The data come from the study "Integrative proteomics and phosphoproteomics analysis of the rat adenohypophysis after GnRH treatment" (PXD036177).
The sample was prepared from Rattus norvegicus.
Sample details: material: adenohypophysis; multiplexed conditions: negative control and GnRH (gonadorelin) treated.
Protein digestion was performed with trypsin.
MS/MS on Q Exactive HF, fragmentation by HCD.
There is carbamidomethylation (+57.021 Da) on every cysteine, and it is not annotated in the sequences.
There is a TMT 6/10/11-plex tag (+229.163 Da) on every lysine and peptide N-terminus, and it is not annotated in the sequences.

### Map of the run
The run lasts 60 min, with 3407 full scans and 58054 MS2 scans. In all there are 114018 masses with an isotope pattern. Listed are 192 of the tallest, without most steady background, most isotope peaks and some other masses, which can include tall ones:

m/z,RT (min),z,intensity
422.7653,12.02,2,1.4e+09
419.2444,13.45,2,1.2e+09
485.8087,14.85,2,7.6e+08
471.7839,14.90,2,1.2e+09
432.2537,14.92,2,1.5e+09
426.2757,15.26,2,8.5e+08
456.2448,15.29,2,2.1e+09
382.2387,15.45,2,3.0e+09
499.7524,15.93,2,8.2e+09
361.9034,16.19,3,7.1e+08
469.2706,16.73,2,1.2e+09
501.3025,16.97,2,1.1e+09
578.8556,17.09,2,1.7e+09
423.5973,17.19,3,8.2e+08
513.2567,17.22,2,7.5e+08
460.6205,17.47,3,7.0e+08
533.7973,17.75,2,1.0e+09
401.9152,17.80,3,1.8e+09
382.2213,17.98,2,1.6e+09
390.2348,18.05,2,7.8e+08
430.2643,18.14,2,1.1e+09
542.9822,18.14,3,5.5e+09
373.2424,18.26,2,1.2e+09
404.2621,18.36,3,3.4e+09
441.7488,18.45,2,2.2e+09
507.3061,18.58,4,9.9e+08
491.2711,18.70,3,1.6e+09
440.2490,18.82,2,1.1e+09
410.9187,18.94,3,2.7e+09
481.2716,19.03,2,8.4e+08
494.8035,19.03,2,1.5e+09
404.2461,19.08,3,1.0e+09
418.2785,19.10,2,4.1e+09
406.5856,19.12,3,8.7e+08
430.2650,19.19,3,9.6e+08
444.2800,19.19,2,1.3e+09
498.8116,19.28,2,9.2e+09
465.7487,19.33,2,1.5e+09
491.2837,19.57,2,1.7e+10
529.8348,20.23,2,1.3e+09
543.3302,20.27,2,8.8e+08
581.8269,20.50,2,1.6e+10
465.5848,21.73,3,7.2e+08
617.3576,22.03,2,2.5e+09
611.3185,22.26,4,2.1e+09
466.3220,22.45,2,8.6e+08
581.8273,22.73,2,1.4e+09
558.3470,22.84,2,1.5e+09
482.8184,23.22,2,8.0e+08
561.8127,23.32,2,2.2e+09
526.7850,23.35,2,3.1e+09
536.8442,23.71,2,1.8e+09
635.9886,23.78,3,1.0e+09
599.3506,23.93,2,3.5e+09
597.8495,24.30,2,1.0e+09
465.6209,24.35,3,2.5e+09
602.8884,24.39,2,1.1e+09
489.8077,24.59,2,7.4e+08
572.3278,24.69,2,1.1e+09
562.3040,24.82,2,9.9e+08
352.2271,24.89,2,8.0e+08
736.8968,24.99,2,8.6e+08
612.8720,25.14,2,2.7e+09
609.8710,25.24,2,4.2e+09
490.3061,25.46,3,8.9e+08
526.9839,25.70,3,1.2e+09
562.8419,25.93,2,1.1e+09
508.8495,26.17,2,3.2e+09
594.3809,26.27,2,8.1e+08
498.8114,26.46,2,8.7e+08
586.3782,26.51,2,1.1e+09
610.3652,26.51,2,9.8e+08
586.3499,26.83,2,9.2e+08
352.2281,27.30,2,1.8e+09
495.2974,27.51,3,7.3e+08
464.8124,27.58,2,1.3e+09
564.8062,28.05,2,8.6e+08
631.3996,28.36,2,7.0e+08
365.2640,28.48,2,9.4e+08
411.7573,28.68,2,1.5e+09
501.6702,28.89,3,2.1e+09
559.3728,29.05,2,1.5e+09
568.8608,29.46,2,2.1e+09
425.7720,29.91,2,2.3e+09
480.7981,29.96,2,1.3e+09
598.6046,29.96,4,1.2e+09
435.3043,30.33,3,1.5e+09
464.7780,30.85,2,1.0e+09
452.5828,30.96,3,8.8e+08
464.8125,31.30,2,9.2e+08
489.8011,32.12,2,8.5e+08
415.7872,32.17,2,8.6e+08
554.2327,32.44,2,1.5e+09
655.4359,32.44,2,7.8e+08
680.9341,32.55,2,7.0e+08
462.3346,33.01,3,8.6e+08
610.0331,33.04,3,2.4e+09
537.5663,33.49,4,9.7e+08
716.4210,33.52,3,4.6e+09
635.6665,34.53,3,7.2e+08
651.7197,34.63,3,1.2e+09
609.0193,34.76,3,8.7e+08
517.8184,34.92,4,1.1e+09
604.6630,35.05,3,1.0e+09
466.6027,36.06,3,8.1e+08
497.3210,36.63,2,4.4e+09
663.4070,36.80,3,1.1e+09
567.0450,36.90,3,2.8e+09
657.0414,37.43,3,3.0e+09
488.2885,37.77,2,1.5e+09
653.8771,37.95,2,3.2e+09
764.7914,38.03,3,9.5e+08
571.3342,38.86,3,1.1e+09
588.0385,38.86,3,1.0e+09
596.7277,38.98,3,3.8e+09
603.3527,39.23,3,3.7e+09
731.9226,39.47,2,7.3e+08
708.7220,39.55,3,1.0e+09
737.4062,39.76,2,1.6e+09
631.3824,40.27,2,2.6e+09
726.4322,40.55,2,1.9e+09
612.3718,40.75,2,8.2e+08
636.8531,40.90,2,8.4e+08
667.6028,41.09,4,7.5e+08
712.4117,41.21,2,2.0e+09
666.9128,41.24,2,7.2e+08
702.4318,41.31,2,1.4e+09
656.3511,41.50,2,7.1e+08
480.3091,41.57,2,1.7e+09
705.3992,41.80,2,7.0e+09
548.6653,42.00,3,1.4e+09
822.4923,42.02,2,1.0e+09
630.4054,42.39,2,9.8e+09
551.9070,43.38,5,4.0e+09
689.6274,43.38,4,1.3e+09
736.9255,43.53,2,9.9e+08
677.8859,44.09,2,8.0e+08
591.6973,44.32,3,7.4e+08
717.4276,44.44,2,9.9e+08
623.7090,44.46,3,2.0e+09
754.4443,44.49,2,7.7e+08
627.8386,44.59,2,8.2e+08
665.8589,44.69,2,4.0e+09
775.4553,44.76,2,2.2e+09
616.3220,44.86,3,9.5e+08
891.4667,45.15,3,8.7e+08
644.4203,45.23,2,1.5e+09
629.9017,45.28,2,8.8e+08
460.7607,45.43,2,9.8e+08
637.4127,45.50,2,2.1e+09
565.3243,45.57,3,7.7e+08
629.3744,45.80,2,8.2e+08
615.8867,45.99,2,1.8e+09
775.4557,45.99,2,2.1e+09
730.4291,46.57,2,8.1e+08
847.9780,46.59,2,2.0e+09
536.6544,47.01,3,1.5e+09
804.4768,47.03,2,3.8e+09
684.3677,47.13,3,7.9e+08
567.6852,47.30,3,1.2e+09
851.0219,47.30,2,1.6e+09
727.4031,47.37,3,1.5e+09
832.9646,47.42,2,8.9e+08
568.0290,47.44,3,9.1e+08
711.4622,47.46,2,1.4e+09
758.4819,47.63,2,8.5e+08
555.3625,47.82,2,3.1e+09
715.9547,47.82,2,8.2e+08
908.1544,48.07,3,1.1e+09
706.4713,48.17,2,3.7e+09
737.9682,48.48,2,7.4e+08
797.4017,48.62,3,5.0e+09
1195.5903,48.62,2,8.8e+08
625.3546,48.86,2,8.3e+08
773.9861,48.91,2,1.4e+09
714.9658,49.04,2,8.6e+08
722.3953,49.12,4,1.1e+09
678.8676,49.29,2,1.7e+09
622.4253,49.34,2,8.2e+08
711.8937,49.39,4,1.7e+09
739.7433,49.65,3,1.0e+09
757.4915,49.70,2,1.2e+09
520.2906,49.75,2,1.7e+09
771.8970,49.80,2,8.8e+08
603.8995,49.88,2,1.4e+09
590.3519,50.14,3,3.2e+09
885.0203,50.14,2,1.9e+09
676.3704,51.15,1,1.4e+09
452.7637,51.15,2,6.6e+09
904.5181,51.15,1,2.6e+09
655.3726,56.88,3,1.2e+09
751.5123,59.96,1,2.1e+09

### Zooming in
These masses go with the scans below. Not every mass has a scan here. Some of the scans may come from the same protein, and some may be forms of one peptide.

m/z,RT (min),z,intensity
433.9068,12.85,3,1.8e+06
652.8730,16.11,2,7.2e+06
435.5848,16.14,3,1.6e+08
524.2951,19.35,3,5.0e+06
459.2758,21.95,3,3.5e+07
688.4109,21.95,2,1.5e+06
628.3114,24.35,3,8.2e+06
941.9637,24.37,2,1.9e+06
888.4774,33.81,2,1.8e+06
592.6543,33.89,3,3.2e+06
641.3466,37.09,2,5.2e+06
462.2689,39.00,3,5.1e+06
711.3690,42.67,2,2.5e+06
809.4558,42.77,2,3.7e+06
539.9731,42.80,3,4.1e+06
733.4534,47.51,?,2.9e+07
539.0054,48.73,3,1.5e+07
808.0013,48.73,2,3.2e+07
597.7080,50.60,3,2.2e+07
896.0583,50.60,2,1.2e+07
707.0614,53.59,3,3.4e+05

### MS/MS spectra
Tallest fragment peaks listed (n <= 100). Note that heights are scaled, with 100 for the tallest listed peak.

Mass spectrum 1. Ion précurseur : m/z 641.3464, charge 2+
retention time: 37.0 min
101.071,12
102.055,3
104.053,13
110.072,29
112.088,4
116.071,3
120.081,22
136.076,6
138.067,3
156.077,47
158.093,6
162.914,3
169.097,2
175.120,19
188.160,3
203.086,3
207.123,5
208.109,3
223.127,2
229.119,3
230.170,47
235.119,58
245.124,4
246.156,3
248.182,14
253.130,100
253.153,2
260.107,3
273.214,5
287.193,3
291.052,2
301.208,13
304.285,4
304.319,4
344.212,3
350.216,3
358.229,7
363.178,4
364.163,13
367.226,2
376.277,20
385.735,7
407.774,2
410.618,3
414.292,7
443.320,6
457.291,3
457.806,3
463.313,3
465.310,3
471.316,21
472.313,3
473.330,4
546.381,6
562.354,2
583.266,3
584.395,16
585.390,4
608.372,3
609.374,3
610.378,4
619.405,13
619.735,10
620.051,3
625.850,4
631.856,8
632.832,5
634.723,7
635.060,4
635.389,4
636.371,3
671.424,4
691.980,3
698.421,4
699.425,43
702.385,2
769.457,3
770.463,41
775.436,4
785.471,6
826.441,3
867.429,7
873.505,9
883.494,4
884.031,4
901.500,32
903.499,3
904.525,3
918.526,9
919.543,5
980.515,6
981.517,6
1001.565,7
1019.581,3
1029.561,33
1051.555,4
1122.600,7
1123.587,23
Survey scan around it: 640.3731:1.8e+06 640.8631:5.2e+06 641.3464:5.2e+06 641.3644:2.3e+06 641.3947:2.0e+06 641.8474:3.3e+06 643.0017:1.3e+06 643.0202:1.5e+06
Proposed sequence: GAIIDAMQPH (0.99)
Peak assignments: immonium Q (101.071), immonium M (104.053), immonium H (110.072), y1-H2O (138.067), y1 (156.077), internal AM (203.086), internal ID (229.119), whole tag (230.170), y2-H2O (235.119), y2 (253.130), internal MQ (260.107), b1 (287.193), b2 (358.229), y3-H2O (363.178), y3-NH3 (364.163), a3 (443.320), b3 (471.316), y5 (583.266), b4 (584.395), parent-NH3^2 (632.832), b5 (699.425), b6 (770.463), a7 (873.505), b7-H2O (883.494), b7 (901.500), a8 (1001.565), b8 (1029.561)

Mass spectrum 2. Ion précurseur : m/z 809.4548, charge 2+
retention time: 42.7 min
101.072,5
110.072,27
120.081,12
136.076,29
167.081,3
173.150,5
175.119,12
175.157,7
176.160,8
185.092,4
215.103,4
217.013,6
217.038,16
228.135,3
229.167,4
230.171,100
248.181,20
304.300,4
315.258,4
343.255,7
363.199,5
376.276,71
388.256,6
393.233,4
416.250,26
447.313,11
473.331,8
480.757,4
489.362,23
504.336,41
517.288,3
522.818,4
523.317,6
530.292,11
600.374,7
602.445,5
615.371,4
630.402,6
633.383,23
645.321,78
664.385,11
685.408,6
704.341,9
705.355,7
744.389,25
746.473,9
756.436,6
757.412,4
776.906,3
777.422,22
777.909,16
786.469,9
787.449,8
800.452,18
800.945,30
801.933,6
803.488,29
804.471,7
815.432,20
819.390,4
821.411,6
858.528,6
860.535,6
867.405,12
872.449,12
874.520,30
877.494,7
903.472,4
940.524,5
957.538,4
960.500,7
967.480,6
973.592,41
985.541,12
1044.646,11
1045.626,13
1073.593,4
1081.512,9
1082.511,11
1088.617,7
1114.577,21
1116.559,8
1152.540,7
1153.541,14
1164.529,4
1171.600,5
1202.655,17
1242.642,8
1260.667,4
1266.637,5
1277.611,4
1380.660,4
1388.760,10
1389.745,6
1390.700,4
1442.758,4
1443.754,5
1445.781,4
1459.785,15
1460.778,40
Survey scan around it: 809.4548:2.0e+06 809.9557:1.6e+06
Proposed sequence: WNDVAGLEGAK (0.99)
Peak assignments: internal DV (215.103), internal VAG (228.135), whole tag (230.171), y1 (376.276), a1 (388.256), b1 (416.250), y2 (447.313), y3 (504.336), b2 (530.292), y4-H2O (615.371), y4 (633.383), b3 (645.321), b4 (744.389), y5 (746.473), y6-NH3 (786.469), parent-H2O^2 (800.452), parent-NH3^2 (800.945), y6 (803.488), b5 (815.432), b6 (872.449), y7 (874.520), a7 (957.538), y8 (973.592), b7 (985.541), y9 (1088.617), b8 (1114.577), b9 (1171.600), y10 (1202.655), b10 (1242.642)

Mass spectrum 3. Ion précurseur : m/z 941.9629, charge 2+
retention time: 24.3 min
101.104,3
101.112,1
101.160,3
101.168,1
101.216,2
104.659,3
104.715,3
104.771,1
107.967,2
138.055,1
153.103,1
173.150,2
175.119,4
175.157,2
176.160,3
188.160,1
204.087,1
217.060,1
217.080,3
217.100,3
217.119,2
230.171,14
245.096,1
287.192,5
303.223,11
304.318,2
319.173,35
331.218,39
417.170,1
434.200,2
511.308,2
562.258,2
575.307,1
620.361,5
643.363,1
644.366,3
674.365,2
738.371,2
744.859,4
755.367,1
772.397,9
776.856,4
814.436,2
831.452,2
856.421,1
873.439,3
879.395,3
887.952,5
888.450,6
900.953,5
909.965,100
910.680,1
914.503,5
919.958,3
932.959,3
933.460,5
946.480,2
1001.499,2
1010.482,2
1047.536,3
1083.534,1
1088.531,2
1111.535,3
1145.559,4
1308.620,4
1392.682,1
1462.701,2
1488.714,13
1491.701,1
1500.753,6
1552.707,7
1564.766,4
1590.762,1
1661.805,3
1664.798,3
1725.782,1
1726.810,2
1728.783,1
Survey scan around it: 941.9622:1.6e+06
Proposed sequence: TPM[Oxidation]YGSQTPLQDGSR (0.99)
Peak assignments: y1 (175.119), whole tag (230.171), a1 (303.223), y3 (319.173), b1 (331.218), y4-NH3 (417.170), y4 (434.200), b3-CH4SO (511.308), y5 (562.258), b3 (575.307), b4 (738.371), y14-CH4SO^2 (744.859), y7-NH3 (755.367), y7 (772.397), y14^2 (776.856), y8-NH3 (856.421), y8 (873.439), parent-CH4SO^2 (909.965), parent-H2O^2 (932.959), parent-H2O^2 13C (933.460), b7-CH4SO (946.480), y9 (1001.499), b7 (1010.482), b8-CH4SO (1047.536), a8 (1083.534), y10 (1088.531), b8 (1111.535), y11 (1145.559), y12 (1308.620), y14-CH4SO (1488.714), b12-CH4SO (1500.753), y14 (1552.707), b12 (1564.766)

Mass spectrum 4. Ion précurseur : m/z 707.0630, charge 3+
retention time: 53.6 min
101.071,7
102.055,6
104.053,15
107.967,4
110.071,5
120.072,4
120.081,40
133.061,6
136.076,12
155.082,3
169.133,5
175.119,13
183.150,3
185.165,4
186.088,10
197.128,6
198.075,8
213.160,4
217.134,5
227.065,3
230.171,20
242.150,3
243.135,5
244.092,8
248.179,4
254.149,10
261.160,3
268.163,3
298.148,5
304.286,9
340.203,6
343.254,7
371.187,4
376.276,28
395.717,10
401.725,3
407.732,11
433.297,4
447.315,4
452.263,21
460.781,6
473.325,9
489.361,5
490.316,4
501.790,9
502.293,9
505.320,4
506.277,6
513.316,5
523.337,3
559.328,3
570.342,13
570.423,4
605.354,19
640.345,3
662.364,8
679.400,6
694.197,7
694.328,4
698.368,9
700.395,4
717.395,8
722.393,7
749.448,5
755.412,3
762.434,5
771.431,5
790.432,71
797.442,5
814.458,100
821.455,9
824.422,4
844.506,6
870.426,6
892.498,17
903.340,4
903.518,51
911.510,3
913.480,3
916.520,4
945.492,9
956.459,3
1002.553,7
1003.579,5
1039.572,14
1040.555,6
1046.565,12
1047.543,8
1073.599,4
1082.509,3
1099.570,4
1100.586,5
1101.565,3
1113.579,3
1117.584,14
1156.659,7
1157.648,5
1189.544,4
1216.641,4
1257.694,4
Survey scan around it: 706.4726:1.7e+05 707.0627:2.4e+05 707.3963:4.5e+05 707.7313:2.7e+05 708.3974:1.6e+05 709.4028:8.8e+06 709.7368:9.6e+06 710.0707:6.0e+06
Proposed sequence: EFVGQLVATMPFGPGALR (0.90)
Peak assignments: immonium Q (101.071), immonium E (102.055), immonium M (104.053), immonium F (120.081), internal GP (155.082), y1 (175.119), internal LV-CO (185.165), internal GQ (186.088), internal LV (213.160), whole tag (230.171), internal QL (242.150), y8^2 (407.732), b2 (506.277), y5 (513.316), y6 (570.342), b3 (605.354), b4 (662.364), y7 (717.395), a5 (762.434), b5 (790.432), y8-NH3 (797.442), y8 (814.458), b6 (903.518), y9 (945.492), y10 (1046.565), b8 (1073.599), y11-H2O (1099.570), y11 (1117.584), b9-H2O (1156.659), b9-NH3 (1157.648), y12 (1216.641)

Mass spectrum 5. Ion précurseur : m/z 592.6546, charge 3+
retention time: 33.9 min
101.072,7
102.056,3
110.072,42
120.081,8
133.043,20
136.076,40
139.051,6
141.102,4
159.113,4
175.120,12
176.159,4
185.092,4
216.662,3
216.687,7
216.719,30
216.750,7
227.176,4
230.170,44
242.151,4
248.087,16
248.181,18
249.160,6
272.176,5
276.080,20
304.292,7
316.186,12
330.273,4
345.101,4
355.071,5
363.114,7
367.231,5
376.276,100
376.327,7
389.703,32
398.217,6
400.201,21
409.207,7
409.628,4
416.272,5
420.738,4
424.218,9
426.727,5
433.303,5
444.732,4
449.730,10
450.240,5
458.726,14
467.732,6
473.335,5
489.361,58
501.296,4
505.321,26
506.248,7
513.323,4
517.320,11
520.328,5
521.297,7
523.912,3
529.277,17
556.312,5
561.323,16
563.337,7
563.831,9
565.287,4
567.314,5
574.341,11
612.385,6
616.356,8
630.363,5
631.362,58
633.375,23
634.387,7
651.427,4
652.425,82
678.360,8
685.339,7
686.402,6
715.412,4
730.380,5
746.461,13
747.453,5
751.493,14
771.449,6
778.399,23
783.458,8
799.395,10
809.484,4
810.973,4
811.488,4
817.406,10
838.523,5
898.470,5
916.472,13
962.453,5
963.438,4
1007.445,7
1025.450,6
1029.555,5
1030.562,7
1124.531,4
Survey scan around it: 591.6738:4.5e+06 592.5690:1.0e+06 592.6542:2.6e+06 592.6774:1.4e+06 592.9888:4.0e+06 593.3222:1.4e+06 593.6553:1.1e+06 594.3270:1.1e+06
Proposed sequence: SVTGGM[Oxidation]CSVYLK (0.99)
Peak assignments: immonium C(cam) (133.043), immonium Y (136.076), whole tag (230.170), y1 (376.276), b2 (416.272), y2 (489.361), b3 (517.320), b4 (574.341), b5 (631.362), y3 (652.425), y11^2 (730.380), y4 (751.493), b6 (778.399), y5 (838.523), b8-H2O (1007.445), b9 (1124.531)

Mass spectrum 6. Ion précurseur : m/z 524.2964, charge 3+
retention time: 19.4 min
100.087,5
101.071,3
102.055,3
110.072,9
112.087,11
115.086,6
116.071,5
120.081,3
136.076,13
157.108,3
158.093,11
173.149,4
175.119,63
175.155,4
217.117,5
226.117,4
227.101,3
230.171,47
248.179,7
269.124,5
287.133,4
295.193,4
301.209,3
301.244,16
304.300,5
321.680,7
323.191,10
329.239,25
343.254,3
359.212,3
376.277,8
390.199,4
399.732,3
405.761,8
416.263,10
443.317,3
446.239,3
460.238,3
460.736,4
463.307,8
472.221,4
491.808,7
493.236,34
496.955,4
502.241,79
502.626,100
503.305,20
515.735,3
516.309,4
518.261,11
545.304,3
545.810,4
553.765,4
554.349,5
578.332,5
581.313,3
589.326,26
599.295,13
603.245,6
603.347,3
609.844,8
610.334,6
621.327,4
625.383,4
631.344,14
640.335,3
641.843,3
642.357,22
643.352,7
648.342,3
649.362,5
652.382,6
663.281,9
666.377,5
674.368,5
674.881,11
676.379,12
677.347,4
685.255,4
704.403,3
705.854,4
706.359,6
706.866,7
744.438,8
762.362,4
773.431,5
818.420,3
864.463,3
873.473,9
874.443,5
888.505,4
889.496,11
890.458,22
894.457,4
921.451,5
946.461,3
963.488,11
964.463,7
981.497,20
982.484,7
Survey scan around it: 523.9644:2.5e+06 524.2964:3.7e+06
Proposed sequence: VPQAM[Oxidation]RPEAGLR as its M+1 isotope (0.99)
Peak assignments: immonium Q (101.071), immonium E (102.055), immonium R-NH3 (112.087), y1-H2O (157.108), y1-NH3 (158.093), y1 (175.119), whole tag (230.171), a1 (301.244), y6^2 (321.680), b1 (329.239), y7^2 (399.732), y4 (416.263), parent-CH4SO^3 (502.626), y5 (545.304), b3 (554.349), y11-CH4SO^2 (589.326), y11^2 (621.327), b4 (625.383), b10^2 (641.843), y6 (642.357)

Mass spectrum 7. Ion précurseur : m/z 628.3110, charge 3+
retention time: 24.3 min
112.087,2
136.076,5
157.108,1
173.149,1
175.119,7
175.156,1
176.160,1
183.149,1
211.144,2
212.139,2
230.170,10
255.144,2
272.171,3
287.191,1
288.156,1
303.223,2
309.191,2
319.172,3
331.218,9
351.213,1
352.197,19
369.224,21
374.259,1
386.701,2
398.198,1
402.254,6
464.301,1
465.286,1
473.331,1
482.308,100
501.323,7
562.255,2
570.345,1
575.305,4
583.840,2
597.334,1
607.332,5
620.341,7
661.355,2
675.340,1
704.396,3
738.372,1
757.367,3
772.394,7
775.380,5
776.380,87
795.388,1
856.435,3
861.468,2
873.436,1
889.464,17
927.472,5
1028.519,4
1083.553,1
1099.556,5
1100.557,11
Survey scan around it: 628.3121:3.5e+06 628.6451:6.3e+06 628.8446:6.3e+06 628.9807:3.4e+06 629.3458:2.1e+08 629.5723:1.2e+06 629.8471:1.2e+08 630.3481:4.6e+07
The same neutral mass as scan 3, in a different charge state and at about the same time. The peaks in common include that scan's b1, b3, b4, y1, y3, y5, y7 and y8.
Proposed sequence: TPM[Oxidation]YGSQTPLQDGSR (0.90)
Peak assignments: immonium R-NH3 (112.087), immonium Y (136.076), y1-H2O (157.108), y1 (175.119), whole tag (230.170), a1 (303.223), y3 (319.172), b1 (331.218), y7^2 (386.701), y5 (562.255), b3 (575.305), y6 (675.340), b4 (738.372), y7 (772.394), b5 (795.388), y8 (873.436)

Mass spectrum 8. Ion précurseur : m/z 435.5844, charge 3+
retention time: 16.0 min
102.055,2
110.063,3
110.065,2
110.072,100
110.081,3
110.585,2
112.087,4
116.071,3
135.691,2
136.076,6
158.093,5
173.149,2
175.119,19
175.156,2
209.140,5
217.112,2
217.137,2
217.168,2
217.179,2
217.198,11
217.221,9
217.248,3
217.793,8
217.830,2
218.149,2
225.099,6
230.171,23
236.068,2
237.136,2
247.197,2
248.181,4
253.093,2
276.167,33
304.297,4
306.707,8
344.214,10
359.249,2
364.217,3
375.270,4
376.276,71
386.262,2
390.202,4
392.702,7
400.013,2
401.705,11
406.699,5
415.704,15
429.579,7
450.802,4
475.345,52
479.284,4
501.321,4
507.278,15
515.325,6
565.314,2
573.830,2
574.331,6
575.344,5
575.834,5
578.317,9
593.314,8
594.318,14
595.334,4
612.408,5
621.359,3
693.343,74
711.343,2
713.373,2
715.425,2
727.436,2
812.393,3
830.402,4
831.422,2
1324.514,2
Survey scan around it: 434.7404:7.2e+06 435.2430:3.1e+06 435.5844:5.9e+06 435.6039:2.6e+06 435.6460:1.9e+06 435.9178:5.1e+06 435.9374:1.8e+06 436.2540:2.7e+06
Proposed sequence: NYADHVK (0.99)
Peak assignments: immonium H (110.072), immonium Y (136.076), internal HV-CO (209.140), internal DH-CO (225.099), whole tag (230.171), internal HV (237.136), internal DH (253.093), y3^2 (306.707), b1 (344.214), y1-NH3 (359.249), y4^2 (364.217), y1 (376.276), b5-H2O^2 (406.699), b5^2 (415.704), parent-H2O^3 (429.579), y2 (475.345), a2 (479.284), b2 (507.278), b3 (578.317), y3 (612.408), b4 (693.343), y4 (727.436), b5-H2O (812.393), b5 (830.402)

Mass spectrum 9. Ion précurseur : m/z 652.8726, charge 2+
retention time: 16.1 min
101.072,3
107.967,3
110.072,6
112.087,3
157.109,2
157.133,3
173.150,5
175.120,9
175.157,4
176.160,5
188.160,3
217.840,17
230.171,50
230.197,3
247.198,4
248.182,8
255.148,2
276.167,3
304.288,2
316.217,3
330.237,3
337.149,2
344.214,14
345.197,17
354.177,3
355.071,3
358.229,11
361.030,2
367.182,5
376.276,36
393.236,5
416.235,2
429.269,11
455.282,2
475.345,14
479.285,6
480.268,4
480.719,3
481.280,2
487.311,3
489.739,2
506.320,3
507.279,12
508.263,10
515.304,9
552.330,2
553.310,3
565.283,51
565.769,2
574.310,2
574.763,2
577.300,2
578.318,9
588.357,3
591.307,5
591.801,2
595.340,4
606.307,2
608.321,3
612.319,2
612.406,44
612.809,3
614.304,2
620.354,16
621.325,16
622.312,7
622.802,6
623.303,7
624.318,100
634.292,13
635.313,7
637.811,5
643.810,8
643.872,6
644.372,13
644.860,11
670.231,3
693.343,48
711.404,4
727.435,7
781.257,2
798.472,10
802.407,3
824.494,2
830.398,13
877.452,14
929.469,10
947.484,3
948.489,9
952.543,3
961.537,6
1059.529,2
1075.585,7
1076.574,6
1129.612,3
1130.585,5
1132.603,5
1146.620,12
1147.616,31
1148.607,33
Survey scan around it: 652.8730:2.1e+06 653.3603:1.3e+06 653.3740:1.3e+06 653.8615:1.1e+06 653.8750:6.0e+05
Same neutral mass as scan 8, in a different charge state and at about the same time. Recurring here: scan 8's b2, b3, b4, b5, y1, y2, y3 and y4.
Proposed sequence: NYADHVK (0.99)
Peak assignments: immonium H (110.072), whole tag (230.171), a1 (316.217), b1 (344.214), y1 (376.276), y2 (475.345), a2 (479.285), b2 (507.279), b3 (578.318), y3 (612.406), parent-H2O^2 (643.872), b4 (693.343), y4 (727.435), y5 (798.472), a5 (802.407), b5 (830.398), b6 (929.469), y6 (961.537)

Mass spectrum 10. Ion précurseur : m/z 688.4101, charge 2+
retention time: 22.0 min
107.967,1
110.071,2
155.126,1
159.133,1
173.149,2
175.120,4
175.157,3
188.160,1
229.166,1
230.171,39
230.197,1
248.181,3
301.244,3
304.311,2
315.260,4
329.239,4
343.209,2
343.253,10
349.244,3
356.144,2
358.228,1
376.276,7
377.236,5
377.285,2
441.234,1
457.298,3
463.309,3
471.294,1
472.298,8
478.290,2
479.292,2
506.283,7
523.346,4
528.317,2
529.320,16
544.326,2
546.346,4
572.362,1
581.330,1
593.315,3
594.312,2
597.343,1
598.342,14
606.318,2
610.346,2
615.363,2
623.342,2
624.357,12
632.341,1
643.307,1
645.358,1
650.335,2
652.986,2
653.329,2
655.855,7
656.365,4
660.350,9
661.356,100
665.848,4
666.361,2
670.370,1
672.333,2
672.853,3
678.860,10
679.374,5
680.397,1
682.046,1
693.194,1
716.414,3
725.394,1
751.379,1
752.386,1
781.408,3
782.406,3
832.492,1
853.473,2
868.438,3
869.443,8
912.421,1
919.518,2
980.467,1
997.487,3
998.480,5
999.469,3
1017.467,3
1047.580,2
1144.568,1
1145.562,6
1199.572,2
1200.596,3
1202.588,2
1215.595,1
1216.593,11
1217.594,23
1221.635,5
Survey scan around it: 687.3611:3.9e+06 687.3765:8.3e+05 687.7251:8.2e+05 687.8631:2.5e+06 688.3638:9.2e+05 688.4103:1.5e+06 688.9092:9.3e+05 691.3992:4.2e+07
Proposed sequence: VQSATHFK (0.90)
Peak assignments: immonium H (110.071), whole tag (230.171), a1 (301.244), b1 (329.239), y1 (376.276), b2 (457.298), y2 (523.346), b3 (544.326), b4-NH3 (598.342), b4 (615.363), b5 (716.414), y5 (832.492), b6 (853.473), y6 (919.518), y7 (1047.580)
Probable second peptide in the scan: FESGTCSK, 2+, precursor 687.36. Ions: y2 (463.309), b2 (506.283), b3 (593.315), y3 (623.342), b4 (650.335), b5 (751.379), y5 (781.408), y6 (868.438), y7 (997.487)

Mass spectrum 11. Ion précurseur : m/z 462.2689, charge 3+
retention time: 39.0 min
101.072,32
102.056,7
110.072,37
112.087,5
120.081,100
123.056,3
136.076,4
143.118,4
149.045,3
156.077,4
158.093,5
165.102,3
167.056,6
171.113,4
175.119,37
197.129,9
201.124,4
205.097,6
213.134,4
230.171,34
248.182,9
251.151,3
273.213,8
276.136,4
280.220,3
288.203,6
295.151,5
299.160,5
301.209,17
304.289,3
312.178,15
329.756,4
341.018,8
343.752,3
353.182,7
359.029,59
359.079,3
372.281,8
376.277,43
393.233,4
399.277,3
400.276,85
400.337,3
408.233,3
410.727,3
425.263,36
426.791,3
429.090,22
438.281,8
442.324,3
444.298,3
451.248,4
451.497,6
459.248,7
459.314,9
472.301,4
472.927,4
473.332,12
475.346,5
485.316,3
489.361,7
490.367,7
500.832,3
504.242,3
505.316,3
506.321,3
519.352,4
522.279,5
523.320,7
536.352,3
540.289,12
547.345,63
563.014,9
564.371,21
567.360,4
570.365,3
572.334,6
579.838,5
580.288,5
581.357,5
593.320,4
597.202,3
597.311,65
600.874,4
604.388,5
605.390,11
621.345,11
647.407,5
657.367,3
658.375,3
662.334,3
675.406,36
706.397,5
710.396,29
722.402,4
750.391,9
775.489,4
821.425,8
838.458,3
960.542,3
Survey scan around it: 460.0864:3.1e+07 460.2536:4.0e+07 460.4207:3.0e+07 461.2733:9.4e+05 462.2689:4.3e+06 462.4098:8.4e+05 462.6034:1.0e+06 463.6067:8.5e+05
Proposed sequence: AVFQLGDLHR (0.99)
Peak assignments: immonium Q (101.072), immonium H (110.072), immonium R-NH3 (112.087), immonium F (120.081), internal LG-CO (143.118), y1-NH3 (158.093), internal LG (171.113), y1 (175.119), y3^2 (213.134), whole tag (230.171), internal LH (251.151), a1 (273.213), internal FQ (276.136), y2-NH3 (295.151), y5^2 (299.160), b1 (301.209), y2 (312.178), a2 (372.281), b2 (400.276), y3-NH3 (408.233), y7-H2O^2 (410.727), y3 (425.263), a3 (519.352), y4-H2O (522.279), y4 (540.289), b3 (547.345), y5-NH3 (580.288), y5 (597.311), a4 (647.407), b4-NH3 (658.375), b4 (675.406), y6 (710.396), y7-NH3 (821.425), y7 (838.458), b7 (960.542)

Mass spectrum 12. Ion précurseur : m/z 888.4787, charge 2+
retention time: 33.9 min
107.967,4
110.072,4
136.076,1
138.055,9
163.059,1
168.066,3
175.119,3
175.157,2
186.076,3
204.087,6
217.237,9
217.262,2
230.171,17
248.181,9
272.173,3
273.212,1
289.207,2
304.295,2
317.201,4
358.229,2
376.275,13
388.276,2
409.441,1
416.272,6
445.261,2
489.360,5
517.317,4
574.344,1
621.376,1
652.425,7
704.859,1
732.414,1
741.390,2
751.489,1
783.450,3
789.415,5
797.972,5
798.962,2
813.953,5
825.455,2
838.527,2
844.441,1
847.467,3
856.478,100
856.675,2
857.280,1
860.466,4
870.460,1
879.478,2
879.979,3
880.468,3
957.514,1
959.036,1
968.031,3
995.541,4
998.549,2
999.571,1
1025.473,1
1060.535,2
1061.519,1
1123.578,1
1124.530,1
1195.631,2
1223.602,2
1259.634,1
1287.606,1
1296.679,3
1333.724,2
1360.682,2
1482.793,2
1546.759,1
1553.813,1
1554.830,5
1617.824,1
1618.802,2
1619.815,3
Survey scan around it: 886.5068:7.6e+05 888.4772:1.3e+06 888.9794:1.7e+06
The same neutral mass as scan 5, at another charge and at about the same time. The peaks in common include scan 5's b3, b4, b9, y1, y2, y3, y4 and y5.
Proposed sequence: SVTGGM[Oxidation]CSVYLK (0.99)
Peak assignments: immonium Y (136.076), whole tag (230.171), a1 (289.207), b1 (317.201), y1 (376.275), a2 (388.276), b2 (416.272), y2 (489.360), b3 (517.317), b4 (574.344), y3 (652.425), y4 (751.489), y5 (838.527), parent-CH4SO^2 (856.478), parent-H2O^2 (879.478), parent-NH3^2 (879.979), y6 (998.549), b8 (1025.473), b9-CH4SO (1060.535), b9 (1124.530), y9-CH4SO (1195.631), b10-CH4SO (1223.602), y9 (1259.634), b10 (1287.606), y10-CH4SO (1296.679), y10 (1360.682)

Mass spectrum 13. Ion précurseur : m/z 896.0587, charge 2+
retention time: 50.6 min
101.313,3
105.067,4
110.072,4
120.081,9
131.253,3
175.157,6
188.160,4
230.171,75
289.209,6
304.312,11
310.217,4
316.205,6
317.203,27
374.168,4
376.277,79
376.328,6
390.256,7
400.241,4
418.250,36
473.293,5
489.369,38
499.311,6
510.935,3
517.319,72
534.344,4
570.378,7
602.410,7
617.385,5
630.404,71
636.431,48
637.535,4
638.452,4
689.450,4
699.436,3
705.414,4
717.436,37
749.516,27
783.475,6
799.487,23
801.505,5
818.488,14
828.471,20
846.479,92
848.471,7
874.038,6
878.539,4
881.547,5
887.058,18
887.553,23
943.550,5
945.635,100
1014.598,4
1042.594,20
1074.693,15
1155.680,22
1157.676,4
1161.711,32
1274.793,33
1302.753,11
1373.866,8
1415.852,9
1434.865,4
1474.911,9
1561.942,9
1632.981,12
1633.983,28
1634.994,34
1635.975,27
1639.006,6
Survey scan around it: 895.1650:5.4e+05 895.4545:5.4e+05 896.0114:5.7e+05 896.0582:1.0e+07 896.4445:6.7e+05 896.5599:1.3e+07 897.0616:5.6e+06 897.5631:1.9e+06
Proposed sequence: STVLSEPVLFLK (0.99)
Peak assignments: immonium F (120.081), whole tag (230.171), a1 (289.209), b1 (317.203), y1 (376.277), a2 (390.256), b2-H2O (400.241), b2 (418.250), b3-H2O (499.311), b3 (517.319), a4 (602.410), b4 (630.404), y3 (636.431), b5 (717.436), y4 (749.516), a6 (818.488), b6-H2O (828.471), b6 (846.479), parent-H2O^2 (887.058), parent-H2O^2 13C (887.553), y6 (945.635), b8 (1042.594), b9 (1155.680), y8 (1161.711), y9 (1274.793), b10 (1302.753), y10 (1373.866), y11 (1474.911)

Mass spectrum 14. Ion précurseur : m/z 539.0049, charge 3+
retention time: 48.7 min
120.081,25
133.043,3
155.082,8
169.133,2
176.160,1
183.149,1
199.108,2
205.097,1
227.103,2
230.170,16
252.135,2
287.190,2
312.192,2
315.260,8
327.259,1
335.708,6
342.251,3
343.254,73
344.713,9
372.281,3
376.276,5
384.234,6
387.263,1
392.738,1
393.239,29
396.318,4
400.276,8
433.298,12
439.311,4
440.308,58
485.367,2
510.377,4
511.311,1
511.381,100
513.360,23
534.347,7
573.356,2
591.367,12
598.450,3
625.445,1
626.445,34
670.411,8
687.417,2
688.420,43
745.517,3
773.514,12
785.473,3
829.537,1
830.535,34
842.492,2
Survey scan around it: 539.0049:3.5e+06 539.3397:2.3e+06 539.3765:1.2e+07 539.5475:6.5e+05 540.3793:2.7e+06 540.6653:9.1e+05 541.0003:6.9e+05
Proposed sequence: GILLFGPPGTGK (0.99)
Peak assignments: immonium F (120.081), internal GP (155.082), internal FG (205.097), whole tag (230.170), internal GPP (252.135), b1 (287.190), y5-H2O^2 (335.708), y5^2 (344.713), a2 (372.281), y1 (376.276), y6-H2O^2 (384.234), y6^2 (393.239), b2 (400.276), y2 (433.298), a3 (485.367), b3 (513.360), y3 (534.347), y4-H2O (573.356), y4 (591.367), a4 (598.450), b4 (626.445), y5-H2O (670.411), y5 (688.420), a5 (745.517), b5 (773.514), y6 (785.473), b6 (830.535), y7 (842.492)

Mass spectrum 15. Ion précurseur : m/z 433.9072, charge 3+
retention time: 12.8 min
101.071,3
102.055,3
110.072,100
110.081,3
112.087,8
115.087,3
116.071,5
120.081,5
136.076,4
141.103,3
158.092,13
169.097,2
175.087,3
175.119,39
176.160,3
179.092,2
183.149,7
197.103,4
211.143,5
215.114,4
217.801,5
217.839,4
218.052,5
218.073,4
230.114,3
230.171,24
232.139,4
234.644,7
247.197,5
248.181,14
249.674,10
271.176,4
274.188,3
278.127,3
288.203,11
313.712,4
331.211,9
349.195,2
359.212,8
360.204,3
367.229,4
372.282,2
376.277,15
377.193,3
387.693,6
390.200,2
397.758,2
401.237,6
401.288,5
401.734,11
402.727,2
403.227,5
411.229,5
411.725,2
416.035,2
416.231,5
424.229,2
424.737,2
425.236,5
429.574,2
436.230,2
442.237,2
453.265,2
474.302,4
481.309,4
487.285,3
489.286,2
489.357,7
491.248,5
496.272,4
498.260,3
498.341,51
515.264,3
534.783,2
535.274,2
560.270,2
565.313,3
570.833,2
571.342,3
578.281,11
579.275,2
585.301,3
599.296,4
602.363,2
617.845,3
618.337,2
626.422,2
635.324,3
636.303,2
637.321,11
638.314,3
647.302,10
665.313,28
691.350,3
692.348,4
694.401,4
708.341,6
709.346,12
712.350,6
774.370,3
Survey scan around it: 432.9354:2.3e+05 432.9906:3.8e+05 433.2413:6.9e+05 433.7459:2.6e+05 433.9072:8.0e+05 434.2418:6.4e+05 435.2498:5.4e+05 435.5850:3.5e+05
Proposed sequence: CTSSHPIIR (0.99)
Peak assignments: immonium H (110.072), immonium R-NH3 (112.087), y1-NH3 (158.092), y1 (175.119), internal PI-CO (183.149), internal PI (211.143), whole tag (230.171), y4^2 (249.674), y2-NH3 (271.176), y2 (288.203), b1 (390.200), y3 (401.288), y4-NH3 (481.309), b2 (491.248), y4 (498.341), b3-H2O (560.270), b3 (578.281), a4 (637.321), b4-H2O (647.302), b4 (665.313)

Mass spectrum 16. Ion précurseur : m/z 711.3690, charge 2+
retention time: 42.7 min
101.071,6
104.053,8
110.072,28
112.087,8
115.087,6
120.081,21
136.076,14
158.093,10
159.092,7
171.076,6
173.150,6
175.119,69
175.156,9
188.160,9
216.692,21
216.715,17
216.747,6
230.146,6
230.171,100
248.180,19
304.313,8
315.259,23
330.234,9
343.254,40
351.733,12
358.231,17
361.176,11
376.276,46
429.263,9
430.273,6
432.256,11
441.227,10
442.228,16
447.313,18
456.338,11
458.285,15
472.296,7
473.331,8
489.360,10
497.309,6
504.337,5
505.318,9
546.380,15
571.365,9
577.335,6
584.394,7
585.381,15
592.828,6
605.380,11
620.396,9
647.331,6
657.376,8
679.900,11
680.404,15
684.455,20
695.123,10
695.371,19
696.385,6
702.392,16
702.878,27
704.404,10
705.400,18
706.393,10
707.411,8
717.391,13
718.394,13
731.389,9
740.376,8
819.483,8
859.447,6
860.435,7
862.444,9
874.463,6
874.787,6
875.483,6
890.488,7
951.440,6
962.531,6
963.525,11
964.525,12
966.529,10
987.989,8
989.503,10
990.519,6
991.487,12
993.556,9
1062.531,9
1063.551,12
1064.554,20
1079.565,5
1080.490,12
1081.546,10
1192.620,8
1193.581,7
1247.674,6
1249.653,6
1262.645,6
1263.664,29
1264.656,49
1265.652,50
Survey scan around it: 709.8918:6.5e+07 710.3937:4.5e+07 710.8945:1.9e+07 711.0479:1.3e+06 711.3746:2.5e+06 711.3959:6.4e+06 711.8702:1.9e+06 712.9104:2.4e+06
Proposed sequence: no confident match

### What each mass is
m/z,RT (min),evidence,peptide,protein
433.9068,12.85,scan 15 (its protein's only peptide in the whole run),CTSSHPIIR,Chchd5 (rests on one peptide)
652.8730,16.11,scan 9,NYADHVK,Fahd1
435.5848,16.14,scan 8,NYADHVK,Fahd1
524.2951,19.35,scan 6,VPQAM[Oxidation]RPEAGLR as its M+1 isotope,Vwa1
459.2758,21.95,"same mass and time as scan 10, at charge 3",VQSATHFK,Vps4a
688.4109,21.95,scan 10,VQSATHFK,Vps4a
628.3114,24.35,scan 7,TPM[Oxidation]YGSQTPLQDGSR,Supt5h
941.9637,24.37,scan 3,TPM[Oxidation]YGSQTPLQDGSR,Supt5h
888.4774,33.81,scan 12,SVTGGM[Oxidation]CSVYLK,Supt5h
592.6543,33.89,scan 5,SVTGGM[Oxidation]CSVYLK,Supt5h
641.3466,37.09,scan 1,GAIIDAMQPH,Vwa1
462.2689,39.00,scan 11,AVFQLGDLHR,P4ha2
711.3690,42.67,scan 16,not assigned,-
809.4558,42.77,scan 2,WNDVAGLEGAK,Vps4a
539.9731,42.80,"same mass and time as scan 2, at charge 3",WNDVAGLEGAK,Vps4a
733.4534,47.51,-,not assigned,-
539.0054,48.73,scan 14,GILLFGPPGTGK,Vps4a (or a close relative)
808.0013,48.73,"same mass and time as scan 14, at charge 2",GILLFGPPGTGK,Vps4a (or a close relative)
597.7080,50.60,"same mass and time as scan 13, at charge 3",STVLSEPVLFLK,Fahd1
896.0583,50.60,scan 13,STVLSEPVLFLK,Fahd1
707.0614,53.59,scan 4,EFVGQLVATMPFGPGALR,Vwa1

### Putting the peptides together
- Scans 1, 4 and 6: 3 peptides of von Willebrand factor A domain-containing protein 1 (Vwa1, Q642A6). These scans cover residues 55-72, 207-216 and 402-413 of its 415 residues.
- Scans 2, 10 and 14: 3 peptides of Vacuolar protein sorting-associated protein 4A (Vps4a, Q793F9). These scans cover residues 126-136, 162-173 and 349-356 of its 437 residues. 1 of the peptides could also come from a close relative.
- Scans 3, 5, 7 and 12: 2 peptides of Transcription elongation factor SPT5 (Supt5h, A0A8I5ZR84). These scans cover residues 859-873 and 1081-1092 of its 1163 residues.
- Scans 8, 9 and 13: 2 peptides of Oxaloacetate tautomerase FAHD1, mitochondrial (Fahd1, Q6AYQ8). These scans cover residues 23-29 and 33-44 of its 221 residues.